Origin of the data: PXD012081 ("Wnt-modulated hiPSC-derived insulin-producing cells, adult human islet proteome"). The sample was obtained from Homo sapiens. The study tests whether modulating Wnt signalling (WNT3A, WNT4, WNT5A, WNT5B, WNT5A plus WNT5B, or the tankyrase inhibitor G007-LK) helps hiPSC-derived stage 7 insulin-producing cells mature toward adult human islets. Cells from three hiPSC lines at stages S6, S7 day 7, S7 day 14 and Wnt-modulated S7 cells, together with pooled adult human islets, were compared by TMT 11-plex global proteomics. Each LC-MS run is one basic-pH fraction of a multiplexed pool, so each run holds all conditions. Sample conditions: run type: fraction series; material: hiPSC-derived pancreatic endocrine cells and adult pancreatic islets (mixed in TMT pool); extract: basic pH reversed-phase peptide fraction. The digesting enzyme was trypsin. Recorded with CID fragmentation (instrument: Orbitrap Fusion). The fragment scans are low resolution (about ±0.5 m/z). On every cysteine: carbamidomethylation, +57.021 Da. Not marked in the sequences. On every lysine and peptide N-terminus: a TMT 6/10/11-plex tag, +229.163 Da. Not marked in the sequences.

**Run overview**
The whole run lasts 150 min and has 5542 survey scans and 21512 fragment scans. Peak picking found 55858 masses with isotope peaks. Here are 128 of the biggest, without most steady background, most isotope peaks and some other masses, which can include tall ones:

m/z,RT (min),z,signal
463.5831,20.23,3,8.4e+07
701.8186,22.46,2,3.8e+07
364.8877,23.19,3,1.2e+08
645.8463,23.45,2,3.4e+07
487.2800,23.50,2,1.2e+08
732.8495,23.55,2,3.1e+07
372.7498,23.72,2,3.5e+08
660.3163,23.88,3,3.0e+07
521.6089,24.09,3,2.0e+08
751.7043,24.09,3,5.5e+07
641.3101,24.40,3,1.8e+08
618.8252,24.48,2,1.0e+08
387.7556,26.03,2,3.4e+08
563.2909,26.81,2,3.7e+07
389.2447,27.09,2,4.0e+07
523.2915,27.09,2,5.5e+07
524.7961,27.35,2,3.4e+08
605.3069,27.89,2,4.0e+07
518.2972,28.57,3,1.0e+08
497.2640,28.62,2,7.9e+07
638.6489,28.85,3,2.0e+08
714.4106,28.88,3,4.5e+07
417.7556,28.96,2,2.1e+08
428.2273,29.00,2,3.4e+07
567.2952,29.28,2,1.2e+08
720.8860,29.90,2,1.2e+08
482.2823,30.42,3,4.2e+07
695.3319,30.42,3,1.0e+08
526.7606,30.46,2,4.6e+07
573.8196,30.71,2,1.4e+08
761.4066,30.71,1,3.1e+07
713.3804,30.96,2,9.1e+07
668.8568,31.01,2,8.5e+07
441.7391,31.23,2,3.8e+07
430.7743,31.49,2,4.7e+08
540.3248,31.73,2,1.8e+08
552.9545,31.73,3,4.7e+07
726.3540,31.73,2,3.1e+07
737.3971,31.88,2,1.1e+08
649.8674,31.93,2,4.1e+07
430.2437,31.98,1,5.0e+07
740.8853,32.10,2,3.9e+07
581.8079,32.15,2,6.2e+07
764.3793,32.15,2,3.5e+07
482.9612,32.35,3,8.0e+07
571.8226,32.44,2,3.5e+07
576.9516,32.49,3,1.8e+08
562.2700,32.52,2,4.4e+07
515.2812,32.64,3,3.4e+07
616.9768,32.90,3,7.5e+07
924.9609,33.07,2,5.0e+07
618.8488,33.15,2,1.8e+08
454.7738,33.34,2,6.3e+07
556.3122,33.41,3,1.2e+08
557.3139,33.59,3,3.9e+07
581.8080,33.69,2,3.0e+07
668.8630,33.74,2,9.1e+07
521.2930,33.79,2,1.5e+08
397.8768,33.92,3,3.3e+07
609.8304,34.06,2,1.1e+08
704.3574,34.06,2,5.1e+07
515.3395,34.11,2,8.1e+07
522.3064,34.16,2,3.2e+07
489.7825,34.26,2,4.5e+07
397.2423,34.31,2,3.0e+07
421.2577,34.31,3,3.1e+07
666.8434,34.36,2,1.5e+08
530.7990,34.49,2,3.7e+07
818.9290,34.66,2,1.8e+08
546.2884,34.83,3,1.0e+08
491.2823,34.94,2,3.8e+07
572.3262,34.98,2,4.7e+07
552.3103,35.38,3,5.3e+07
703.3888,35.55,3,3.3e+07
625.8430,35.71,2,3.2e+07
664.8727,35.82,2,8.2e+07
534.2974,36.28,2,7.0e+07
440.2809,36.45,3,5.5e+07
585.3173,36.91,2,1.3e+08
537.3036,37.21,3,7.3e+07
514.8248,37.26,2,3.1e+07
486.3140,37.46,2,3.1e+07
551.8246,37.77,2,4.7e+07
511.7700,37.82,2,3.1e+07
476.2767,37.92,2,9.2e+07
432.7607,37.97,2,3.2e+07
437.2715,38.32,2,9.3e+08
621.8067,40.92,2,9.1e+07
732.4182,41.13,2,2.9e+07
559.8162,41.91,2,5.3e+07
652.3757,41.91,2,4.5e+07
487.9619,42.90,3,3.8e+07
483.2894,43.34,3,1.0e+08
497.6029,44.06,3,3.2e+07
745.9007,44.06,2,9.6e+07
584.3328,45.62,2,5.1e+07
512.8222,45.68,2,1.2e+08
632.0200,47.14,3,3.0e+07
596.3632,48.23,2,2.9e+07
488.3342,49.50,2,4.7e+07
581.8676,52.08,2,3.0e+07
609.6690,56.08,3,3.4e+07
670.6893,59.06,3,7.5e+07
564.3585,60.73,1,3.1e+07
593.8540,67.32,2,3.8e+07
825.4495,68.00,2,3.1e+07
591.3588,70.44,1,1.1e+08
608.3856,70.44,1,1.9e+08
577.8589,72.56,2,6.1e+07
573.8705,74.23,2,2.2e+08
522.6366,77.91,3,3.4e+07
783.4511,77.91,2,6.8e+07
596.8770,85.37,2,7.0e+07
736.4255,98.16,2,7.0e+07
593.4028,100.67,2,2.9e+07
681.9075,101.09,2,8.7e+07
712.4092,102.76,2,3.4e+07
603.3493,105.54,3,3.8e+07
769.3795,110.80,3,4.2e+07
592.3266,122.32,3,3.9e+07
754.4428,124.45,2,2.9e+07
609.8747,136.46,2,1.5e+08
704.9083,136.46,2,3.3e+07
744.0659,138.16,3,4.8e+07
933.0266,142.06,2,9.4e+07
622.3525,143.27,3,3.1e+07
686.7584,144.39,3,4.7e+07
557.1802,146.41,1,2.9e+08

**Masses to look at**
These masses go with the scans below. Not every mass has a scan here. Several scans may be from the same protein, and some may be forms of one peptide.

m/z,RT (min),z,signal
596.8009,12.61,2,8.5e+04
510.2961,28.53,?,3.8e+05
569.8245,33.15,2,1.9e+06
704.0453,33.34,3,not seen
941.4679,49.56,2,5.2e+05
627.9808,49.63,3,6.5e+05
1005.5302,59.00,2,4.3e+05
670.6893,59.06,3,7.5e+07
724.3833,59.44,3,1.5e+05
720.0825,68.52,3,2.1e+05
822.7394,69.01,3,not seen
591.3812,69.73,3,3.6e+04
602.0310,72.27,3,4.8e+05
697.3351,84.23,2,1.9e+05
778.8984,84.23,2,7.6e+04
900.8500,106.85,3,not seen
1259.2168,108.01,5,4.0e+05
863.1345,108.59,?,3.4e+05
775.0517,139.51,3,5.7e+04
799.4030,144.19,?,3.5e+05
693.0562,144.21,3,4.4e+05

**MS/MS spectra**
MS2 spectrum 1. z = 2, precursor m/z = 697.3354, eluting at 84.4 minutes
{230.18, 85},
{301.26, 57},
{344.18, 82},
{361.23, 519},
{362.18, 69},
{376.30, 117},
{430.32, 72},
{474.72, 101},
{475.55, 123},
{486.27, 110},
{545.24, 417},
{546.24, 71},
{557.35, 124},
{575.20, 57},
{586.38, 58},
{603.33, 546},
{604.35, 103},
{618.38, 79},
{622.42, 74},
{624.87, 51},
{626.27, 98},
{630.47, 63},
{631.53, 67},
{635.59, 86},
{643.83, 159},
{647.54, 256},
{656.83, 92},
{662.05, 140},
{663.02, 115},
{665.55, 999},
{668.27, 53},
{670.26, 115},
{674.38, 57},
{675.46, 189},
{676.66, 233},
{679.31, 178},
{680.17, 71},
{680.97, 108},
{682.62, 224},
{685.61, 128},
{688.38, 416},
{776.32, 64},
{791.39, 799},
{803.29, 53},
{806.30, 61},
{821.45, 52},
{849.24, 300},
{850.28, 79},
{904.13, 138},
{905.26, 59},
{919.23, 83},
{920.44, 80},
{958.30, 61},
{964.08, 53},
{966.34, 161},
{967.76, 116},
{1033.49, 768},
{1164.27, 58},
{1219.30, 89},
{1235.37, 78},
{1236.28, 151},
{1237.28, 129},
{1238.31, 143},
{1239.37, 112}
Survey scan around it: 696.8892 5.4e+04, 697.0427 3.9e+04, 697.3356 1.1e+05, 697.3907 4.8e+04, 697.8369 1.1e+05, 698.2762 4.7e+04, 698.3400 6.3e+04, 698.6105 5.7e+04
Marked peaks: 361.23 y2; 603.33 y4; 301.26 b1; 430.32 b2; 545.24 b3; 791.39 b5; 1033.49 b7; 344.18 y2-NH3; 586.38 y4-NH3; 688.38 prec-H2O²⁺; 362.18 y2+i; 546.24 b3+i; 604.35 y4+i
Peptide: AEDMDLEWR
Probability: 99%

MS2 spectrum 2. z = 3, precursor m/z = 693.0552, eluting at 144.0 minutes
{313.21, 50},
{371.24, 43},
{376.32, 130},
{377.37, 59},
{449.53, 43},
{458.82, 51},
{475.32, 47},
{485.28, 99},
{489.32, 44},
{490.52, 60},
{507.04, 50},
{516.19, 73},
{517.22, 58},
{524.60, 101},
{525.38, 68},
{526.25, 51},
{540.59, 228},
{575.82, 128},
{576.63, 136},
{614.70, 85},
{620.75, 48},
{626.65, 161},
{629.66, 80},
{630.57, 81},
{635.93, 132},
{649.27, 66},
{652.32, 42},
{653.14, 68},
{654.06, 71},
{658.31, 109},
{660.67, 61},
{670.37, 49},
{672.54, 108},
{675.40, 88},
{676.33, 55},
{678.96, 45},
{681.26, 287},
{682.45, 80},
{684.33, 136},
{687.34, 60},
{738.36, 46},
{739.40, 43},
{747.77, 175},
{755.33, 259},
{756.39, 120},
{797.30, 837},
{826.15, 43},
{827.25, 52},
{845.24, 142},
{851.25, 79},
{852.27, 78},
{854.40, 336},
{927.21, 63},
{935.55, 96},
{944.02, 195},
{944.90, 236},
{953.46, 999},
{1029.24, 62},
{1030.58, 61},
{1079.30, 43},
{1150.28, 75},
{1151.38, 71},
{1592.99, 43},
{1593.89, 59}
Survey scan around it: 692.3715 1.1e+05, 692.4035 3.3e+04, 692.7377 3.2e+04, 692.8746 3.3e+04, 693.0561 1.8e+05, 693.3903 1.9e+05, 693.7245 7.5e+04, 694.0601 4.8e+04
Marked peaks: 371.24 y4; 485.28 y5; 826.15 y8; 927.21 y9; 684.33 b4; 755.33 b5; 575.82 b9²⁺; 626.65 b10²⁺; 747.77 b12²⁺; 1592.99 b13; 797.30 b13²⁺; 854.40 b14²⁺; 953.46 b16²⁺; 845.24 b14-H2O²⁺; 944.02 b16-H2O²⁺; 681.26 y7-NH3 or b11-H2O²⁺; 756.39 b5+i
Peptide: IIEVAPQVATQNVNPTPG
Probability: 90%

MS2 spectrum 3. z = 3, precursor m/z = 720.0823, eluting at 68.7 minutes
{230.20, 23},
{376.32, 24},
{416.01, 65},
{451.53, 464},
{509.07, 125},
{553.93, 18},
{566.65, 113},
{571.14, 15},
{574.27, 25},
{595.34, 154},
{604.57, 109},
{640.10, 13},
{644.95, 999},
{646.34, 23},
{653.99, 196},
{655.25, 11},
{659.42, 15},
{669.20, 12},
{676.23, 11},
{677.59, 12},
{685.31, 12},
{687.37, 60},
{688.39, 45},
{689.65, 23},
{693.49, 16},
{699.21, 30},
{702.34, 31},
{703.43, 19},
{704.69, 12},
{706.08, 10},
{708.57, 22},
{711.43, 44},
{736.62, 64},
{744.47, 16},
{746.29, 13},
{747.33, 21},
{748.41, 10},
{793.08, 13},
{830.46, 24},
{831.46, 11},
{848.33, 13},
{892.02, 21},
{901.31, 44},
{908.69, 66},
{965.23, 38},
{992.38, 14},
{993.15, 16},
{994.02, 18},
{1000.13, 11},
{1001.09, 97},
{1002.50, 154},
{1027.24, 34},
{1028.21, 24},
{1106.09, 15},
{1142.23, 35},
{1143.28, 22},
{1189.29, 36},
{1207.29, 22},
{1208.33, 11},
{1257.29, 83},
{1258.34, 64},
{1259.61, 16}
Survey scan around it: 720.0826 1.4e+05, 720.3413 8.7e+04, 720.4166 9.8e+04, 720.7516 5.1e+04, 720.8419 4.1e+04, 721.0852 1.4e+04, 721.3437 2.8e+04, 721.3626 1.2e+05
Marked peaks: 830.46 y3; 901.31 y4; 451.53 y4²⁺; 509.07 y5²⁺; 566.65 y6²⁺; 574.27 b4; 1027.24 b8; 1142.23 b9; 1257.29 b10; 892.02 b13²⁺; 831.46 y3+i; 1028.21 b8+i; 1143.28 b9+i; 1258.34 b10+i
Peptide: IGSSLPQDDDAPKK
Probability: 99%

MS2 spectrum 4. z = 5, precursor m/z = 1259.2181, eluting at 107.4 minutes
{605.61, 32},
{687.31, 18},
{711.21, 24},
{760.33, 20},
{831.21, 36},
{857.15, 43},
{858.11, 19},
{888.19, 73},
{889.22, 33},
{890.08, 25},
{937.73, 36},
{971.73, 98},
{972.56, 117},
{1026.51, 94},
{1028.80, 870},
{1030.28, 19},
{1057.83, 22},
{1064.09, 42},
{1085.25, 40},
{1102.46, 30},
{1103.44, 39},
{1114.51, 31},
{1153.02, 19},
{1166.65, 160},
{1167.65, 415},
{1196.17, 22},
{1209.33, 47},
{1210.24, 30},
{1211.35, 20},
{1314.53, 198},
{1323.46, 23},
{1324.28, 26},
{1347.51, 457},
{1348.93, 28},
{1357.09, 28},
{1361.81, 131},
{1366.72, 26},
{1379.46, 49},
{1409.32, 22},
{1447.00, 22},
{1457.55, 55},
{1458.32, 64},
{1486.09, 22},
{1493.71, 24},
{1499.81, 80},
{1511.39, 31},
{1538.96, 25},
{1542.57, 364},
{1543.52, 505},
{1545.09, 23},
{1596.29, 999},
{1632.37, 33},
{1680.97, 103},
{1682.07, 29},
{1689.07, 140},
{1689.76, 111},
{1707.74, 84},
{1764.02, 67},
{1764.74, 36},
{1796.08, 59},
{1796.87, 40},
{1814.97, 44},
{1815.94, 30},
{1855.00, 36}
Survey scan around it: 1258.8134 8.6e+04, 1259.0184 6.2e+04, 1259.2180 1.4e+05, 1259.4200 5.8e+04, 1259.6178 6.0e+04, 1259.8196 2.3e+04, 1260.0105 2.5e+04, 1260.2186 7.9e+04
Marked peaks: no ion series assigned
Peptide: not identified

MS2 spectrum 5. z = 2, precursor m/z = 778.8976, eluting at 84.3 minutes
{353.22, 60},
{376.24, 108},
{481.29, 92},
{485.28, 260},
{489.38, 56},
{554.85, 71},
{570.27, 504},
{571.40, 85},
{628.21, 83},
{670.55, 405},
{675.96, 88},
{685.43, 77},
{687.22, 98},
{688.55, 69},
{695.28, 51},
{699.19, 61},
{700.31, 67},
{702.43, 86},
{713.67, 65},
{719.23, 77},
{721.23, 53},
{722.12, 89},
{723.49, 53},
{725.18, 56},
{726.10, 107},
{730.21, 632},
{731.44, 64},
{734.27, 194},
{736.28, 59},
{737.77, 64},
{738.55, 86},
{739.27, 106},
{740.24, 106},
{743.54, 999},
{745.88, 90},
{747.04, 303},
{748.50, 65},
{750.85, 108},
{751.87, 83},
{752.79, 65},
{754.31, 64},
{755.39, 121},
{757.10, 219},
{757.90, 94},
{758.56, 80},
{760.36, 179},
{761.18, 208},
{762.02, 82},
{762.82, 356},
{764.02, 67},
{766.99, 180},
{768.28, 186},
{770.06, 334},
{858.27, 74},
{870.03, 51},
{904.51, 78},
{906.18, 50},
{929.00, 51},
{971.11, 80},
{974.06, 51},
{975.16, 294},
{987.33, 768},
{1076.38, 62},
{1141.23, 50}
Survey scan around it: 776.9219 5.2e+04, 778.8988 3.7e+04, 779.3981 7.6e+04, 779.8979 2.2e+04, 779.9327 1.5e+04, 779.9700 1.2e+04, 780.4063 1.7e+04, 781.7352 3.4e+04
Marked peaks: no ion series assigned
Peptide: unidentified

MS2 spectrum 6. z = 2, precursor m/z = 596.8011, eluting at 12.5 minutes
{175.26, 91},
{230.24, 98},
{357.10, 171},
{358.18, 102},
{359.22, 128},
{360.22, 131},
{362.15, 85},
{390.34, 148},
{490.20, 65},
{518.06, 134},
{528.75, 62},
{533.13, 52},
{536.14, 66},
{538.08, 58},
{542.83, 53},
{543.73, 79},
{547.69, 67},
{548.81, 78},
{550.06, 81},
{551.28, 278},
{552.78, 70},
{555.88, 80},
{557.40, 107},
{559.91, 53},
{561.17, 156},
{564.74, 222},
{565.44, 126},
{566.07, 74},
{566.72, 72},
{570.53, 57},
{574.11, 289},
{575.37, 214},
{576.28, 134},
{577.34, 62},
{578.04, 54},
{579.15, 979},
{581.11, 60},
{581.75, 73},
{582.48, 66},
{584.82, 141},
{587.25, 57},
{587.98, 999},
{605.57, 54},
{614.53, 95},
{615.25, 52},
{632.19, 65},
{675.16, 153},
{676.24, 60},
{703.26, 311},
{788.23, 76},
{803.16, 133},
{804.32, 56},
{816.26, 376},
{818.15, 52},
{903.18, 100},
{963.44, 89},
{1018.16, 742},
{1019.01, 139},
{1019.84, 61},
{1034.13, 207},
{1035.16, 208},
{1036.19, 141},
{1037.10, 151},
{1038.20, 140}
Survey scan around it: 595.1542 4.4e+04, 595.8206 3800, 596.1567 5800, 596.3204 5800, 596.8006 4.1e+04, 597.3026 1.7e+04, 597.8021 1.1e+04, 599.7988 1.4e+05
Marked peaks: 561.17 y5; 675.16 y7; 803.16 y8; 518.06 b2; 575.37 b3; 632.19 b4; 703.26 b5; 816.26 b6; 903.18 b7; 1018.16 b8; 615.25 b4-NH3; 362.15 a1; 788.23 a6; 587.98 prec-H2O²⁺; 676.24 y7+i; 804.32 y8+i; 1019.01 b8+i
Peptide: CQGGAISDR
Probability: 99%

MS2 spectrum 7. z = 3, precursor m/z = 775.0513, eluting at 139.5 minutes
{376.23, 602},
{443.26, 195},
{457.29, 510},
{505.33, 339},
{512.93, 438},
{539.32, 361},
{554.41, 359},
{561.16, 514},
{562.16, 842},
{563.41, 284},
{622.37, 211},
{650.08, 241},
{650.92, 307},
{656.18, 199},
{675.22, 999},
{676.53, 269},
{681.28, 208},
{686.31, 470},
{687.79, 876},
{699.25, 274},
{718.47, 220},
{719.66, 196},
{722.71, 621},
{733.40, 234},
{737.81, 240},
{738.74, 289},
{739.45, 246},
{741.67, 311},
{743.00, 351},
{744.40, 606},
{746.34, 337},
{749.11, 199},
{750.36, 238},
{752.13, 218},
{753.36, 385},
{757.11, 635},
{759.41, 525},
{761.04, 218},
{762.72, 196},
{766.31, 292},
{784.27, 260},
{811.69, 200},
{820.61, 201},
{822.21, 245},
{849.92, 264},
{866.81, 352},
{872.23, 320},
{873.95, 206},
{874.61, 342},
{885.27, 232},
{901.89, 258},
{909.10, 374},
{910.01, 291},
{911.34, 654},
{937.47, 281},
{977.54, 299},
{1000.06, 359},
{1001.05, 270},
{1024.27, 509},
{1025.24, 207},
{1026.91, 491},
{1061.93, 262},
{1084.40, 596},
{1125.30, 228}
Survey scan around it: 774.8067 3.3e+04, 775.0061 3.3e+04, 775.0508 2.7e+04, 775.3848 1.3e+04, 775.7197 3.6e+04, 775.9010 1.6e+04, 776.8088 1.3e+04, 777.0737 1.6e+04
Marked peaks: 675.22 y6; 822.21 y7; 909.10 y8; 650.08 y11²⁺; 885.27 y15²⁺; 457.29 b2; 554.41 b3; 911.34 b6; 977.54 b15²⁺; 1026.91 b16²⁺; 1084.40 b17²⁺
Peptide: INPPPYLTCESFPHAVDH
Probability: 99%

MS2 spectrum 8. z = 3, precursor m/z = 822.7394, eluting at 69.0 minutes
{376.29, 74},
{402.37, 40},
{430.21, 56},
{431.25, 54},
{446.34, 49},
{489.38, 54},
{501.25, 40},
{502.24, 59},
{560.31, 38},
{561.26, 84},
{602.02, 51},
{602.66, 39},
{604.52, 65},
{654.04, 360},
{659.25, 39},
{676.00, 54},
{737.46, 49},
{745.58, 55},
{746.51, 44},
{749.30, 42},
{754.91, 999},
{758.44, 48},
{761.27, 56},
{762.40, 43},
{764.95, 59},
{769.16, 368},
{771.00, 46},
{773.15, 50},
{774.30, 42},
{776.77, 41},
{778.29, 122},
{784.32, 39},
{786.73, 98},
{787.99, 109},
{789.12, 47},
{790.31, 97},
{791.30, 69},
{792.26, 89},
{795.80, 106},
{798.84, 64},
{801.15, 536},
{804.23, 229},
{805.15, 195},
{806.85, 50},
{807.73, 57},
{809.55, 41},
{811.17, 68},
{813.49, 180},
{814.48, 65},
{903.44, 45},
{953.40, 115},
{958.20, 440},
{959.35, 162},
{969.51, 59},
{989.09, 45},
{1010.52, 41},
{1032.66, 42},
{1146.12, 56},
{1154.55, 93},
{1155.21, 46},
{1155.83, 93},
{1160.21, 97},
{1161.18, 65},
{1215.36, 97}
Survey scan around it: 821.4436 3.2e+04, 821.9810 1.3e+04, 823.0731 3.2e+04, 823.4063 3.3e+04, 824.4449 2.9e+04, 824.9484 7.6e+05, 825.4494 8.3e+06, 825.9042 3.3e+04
Marked peaks: 790.31 y6; 958.20 y8; 1160.21 y10; 953.40 y14²⁺; 561.26 b3; 654.04 b7²⁺; 754.91 b9²⁺; 959.35 y8+i; 1161.18 y10+i
Peptide: TDDKICDSDPAQMENIR
Probability: 95%

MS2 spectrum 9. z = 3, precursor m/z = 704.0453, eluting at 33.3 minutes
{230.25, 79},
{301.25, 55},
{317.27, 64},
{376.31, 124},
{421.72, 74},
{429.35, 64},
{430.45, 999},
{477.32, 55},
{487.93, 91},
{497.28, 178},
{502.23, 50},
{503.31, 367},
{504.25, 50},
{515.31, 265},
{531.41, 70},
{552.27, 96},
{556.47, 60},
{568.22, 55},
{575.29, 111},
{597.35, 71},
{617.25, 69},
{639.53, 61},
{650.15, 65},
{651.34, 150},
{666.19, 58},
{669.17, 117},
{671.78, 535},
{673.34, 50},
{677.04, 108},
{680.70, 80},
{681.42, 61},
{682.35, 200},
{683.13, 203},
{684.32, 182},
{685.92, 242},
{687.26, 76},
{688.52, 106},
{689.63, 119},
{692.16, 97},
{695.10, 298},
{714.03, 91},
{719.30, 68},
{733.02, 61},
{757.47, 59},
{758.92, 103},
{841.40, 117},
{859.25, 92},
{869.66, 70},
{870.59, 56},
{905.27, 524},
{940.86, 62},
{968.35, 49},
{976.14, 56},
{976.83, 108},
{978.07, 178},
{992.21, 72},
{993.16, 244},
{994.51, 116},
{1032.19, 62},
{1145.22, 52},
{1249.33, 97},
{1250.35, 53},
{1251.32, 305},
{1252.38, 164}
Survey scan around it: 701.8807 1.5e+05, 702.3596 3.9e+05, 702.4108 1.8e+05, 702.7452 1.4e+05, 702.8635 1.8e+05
Marked peaks: 376.31 y1; 477.32 y2; 317.27 y3²⁺; 430.45 y5²⁺; 487.93 y6²⁺; 552.27 y7²⁺; 714.03 y10²⁺; 757.47 y11²⁺; 905.27 y15²⁺; 301.25 b1; 429.35 b3; 597.35 b5; 1251.32 b11; 841.40 y13²⁺ or y5-H2O; 1252.38 b11+i
Peptide: AAGPASPPEEDPERTK
Probability: 99%

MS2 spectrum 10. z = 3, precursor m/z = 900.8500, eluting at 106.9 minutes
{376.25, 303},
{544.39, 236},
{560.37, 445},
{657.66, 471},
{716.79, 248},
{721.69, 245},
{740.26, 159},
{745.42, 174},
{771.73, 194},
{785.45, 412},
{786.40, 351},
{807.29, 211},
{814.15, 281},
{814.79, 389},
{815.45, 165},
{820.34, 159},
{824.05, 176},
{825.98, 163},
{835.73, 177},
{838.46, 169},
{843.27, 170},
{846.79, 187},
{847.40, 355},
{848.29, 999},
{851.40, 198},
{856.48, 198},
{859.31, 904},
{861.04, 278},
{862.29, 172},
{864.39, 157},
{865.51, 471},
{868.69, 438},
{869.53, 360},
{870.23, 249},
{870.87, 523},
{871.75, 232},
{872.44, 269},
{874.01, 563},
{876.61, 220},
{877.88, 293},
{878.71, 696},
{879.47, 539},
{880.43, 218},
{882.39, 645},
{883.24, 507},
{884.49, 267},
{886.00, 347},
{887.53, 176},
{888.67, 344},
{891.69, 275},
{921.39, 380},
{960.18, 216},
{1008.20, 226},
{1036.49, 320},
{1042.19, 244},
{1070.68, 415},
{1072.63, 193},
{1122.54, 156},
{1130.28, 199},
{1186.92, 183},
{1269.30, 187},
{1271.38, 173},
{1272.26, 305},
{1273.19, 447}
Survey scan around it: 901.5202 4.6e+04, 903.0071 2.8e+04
Marked peaks: 376.25 y1; 560.37 y3; 859.31 y6; 807.29 y13²⁺; 1122.54 y17²⁺; 1186.92 y18²⁺; 544.39 b6²⁺; 721.69 b9²⁺; 814.79 b11²⁺; 870.87 b12²⁺; 921.39 b13²⁺; 745.42 y5-NH3; 657.66 b8²⁺ or y14³⁺
Peptide: VQVSSKPEQEGITPSDLAK
Probability: 99%

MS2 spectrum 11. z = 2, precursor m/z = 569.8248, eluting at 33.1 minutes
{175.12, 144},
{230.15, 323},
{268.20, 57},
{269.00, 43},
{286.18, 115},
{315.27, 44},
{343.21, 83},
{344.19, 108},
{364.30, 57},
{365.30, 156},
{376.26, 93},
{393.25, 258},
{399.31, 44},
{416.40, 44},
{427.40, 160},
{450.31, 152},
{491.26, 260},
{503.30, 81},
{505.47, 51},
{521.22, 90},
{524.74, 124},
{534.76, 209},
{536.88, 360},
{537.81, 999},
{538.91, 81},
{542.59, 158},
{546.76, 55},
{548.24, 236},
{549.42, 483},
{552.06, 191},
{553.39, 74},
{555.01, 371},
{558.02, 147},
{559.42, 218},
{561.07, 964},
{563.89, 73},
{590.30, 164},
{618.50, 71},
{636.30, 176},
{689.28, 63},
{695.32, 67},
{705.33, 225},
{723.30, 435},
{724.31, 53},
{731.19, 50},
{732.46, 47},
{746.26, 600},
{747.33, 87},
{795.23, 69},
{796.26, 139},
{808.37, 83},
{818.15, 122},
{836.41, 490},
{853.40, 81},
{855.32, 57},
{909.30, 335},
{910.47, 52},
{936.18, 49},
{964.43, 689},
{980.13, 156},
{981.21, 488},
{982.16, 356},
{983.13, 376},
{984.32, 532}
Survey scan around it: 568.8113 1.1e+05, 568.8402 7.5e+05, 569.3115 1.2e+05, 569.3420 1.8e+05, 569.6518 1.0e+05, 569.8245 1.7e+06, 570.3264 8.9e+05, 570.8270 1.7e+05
Marked peaks: 175.12 y1; 416.40 y3; 503.30 y4; 590.30 y5; 689.28 y6; 746.26 y7; 393.25 b1; 450.31 b2; 549.42 b3; 636.30 b4; 723.30 b5; 836.41 b6; 964.43 b7; 286.18 y2-NH3; 399.31 y3-NH3; 705.33 b5-H2O; 521.22 a3; 695.32 a5; 561.07 prec-H2O²⁺; 724.31 b5+i; 747.33 y7+i
Peptide: YGVSSLQR
Probability: 99%

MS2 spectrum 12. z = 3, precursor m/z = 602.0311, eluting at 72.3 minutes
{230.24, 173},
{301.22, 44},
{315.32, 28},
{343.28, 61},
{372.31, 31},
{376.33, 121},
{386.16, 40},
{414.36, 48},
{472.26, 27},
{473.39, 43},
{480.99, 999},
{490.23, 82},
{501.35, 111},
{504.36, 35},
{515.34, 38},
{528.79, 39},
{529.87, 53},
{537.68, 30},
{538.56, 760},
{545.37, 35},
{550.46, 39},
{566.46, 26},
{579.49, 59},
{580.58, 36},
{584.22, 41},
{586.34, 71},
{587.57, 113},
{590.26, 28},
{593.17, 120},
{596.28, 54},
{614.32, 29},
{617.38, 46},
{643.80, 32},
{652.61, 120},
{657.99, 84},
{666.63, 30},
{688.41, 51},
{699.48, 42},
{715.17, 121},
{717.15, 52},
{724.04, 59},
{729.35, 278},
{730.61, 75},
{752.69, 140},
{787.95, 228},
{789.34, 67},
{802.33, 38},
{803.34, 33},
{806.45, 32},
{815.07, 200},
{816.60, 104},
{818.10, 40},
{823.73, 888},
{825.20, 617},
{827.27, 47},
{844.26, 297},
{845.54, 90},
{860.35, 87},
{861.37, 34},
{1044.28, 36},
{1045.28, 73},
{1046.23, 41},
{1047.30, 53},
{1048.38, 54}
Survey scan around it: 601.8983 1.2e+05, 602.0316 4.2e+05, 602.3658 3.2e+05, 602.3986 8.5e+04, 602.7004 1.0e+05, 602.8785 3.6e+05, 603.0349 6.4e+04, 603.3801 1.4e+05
Marked peaks: 376.33 y1; 490.23 y2; 480.99 y4²⁺; 538.56 y5²⁺; 652.61 y7²⁺; 752.69 y9²⁺; 301.22 b1; 372.31 b2; 501.35 b3; 614.32 b4; 729.35 b5; 844.26 b6; 657.99 b8²⁺; 715.17 b9²⁺
Peptide: AAEIDDKLNK
Probability: 99%

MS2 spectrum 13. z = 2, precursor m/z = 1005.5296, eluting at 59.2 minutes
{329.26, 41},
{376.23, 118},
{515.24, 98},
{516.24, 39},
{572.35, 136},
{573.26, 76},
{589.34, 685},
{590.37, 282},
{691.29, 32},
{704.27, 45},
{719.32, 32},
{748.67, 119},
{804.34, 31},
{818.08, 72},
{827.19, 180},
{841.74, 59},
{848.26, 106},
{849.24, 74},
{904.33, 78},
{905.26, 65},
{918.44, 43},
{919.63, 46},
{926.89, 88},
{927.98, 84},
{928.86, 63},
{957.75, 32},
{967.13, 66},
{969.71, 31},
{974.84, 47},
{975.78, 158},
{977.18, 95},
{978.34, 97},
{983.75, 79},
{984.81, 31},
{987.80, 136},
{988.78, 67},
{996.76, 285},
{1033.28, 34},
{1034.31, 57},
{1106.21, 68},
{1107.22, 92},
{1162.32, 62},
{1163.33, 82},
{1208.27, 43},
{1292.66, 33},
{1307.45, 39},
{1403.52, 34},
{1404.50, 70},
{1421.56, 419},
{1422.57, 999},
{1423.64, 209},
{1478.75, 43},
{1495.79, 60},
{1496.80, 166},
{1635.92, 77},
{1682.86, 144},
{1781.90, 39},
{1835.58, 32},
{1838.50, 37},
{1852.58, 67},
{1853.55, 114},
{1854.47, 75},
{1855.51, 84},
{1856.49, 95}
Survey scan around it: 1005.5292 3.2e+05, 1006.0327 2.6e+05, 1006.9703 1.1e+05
Marked peaks: 376.23 y1; 589.34 y3; 704.27 y4; 1495.79 y11; 748.67 y11²⁺; 329.26 b1; 515.24 b3; 719.32 b5; 848.26 b6; 1421.56 b11; 1403.52 b11-H2O; 691.29 a5; 572.35 b4 or y3-NH3; 996.76 prec-H2O²⁺; 516.24 b3+i; 590.37 y3+i; 849.24 b6+i
Peptide: VGEGFEEETVDGRK
Probability: 99%

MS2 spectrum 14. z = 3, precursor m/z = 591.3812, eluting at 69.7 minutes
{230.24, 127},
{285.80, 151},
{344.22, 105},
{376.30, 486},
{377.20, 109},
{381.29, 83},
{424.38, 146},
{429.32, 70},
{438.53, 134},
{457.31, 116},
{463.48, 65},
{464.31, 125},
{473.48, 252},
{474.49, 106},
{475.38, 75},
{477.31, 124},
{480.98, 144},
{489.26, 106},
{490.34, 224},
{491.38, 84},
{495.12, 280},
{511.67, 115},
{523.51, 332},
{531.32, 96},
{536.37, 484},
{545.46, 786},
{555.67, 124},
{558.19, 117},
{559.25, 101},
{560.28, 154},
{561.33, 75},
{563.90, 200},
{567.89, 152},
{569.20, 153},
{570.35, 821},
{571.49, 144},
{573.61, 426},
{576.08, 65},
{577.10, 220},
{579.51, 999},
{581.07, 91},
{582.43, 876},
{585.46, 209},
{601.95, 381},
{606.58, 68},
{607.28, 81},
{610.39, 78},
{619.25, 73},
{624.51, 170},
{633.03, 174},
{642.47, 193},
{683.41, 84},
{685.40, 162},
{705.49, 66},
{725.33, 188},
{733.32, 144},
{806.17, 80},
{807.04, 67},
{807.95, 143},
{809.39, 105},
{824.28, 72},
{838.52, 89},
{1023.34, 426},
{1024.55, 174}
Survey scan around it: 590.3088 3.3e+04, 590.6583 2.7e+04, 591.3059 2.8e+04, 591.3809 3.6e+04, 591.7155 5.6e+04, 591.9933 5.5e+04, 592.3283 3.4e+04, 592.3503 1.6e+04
Marked peaks: 376.30 y1; 473.48 y2; 570.35 y3; 285.80 y3²⁺; 683.41 y4; 381.29 b3²⁺; 438.53 b4²⁺; 495.12 b5²⁺; 545.46 b6²⁺; 601.95 b7²⁺; 536.37 b6-H2O²⁺; 377.20 y1+i; 474.49 y2+i; 571.49 y3+i
Peptide: KSSNLTLPPK
Probability: 99%

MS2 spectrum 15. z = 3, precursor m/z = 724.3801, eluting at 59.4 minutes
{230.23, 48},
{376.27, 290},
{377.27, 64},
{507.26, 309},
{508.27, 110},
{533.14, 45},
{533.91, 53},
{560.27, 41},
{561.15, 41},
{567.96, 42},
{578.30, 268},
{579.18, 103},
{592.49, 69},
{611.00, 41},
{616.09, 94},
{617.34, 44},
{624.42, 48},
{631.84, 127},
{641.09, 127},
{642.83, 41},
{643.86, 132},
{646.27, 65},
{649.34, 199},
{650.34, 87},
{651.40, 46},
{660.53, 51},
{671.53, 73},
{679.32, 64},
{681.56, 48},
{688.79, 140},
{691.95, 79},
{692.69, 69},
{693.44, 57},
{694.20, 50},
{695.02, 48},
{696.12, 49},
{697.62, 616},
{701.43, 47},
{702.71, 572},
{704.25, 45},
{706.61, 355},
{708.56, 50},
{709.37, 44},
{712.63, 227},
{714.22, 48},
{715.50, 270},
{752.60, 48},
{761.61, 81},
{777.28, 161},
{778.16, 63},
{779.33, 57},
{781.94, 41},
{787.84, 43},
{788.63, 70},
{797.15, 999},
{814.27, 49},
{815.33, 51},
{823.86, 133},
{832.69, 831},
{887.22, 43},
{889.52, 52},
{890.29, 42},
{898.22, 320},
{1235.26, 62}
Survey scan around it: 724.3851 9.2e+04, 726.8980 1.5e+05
Marked peaks: 376.27 y1; 507.26 y2; 578.30 y3; 649.34 y4; 777.28 y5; 533.91 b8²⁺; 641.09 b10²⁺; 697.62 b11²⁺; 761.61 b12²⁺; 797.15 b13²⁺; 832.69 b14²⁺; 898.22 b15²⁺; 560.27 y3-H2O; 688.79 b11-H2O²⁺; 823.86 b14-H2O²⁺; 889.52 b15-H2O²⁺; 377.27 y1+i; 508.27 y2+i; 579.18 y3+i; 650.34 y4+i; 778.16 y5+i
Peptide: QAYTGNN[+0.9840]SSQIQAAMK
Probability: 35%
Competing matches: QAYTGN[+0.9840]NSSQIQAAMK (30%); QAYTGNNSSQIQAAMK at M+1 (15%); QAYTGNNSSQ[+0.9840]IQAAMK (10%)

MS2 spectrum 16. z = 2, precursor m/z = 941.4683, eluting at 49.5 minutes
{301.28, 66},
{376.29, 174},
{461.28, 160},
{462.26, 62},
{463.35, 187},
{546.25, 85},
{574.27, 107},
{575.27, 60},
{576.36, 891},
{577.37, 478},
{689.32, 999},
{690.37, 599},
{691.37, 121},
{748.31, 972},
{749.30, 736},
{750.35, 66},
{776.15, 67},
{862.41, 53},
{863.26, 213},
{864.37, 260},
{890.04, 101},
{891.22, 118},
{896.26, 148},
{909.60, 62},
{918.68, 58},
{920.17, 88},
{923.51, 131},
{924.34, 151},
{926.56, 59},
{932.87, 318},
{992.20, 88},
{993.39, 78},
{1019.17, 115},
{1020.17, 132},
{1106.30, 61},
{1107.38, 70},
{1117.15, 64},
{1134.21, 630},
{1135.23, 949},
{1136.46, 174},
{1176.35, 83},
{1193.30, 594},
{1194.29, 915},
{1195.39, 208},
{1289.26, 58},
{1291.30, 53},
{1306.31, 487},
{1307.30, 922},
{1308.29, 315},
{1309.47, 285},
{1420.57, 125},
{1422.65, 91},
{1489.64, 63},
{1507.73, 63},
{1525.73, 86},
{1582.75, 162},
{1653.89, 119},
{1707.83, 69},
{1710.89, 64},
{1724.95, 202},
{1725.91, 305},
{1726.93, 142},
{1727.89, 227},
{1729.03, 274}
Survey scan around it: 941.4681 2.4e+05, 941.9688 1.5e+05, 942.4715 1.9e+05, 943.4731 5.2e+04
Marked peaks: 376.29 y1; 463.35 y2; 576.36 y3; 748.31 y5; 863.26 y6; 992.20 y7; 1193.30 y9; 301.28 b1; 461.28 b2; 574.27 b3; 689.32 b4; 776.15 b5; 890.04 b6; 1019.17 b7; 1134.21 b8; 1306.31 b10; 1176.35 y9-NH3; 1291.30 y10-NH3; 1117.15 b8-NH3; 1289.26 b10-NH3; 1489.64 b12-NH3; 546.25 a3; 862.41 a6; 462.26 b2+i
Peptide: ACIDSNEDGDLSK
Probability: 99%

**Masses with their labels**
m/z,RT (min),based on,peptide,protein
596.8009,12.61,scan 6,CQGGAISDR,ZNF512B
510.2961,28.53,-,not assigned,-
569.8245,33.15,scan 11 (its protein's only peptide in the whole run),YGVSSLQR,BTBD17 (rests on one peptide)
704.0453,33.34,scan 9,AAGPASPPEEDPERTK,ZNF512B
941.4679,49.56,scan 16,ACIDSNEDGDLSK,TPP2
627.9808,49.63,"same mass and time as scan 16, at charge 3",ACIDSNEDGDLSK,TPP2
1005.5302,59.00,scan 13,VGEGFEEETVDGRK,CRABP1
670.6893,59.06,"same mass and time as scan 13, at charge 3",VGEGFEEETVDGRK,CRABP1
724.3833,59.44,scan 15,QAYTGNN[+0.9840]SSQIQAAMK (modification uncertain),TOMM70
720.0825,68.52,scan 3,IGSSLPQDDDAPKK,TACC2
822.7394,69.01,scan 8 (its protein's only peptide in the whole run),TDDKICDSDPAQMENIR,ADGRL3 (rests on one peptide)
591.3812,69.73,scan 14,KSSNLTLPPK,TPP2
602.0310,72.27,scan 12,AAEIDDKLNK,SYNE2
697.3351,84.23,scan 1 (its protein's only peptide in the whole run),AEDMDLEWR,PLXNA3 (rests on one peptide)
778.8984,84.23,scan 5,not assigned,-
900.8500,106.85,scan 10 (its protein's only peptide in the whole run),VQVSSKPEQEGITPSDLAK,ZSWIM3 (rests on one peptide)
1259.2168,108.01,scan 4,not assigned,-
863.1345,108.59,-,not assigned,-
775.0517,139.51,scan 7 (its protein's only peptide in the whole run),INPPPYLTCESFPHAVDH,HDHD2 (rests on one peptide)
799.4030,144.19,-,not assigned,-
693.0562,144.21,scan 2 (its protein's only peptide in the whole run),IIEVAPQVATQNVNPTPG,SEPHS1 (rests on one peptide)

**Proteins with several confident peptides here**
- Scans 6 and 9: 2 peptides of Zinc finger protein 512B (ZNF512B, Q96KM6). These scans cover residues 129-137 and 404-419 of its 892 residues.
- Scans 14 and 16: 2 peptides of Tripeptidyl-peptidase 2 (TPP2, P29144). These scans cover residues 208-220 and 935-944 of its 1249 residues.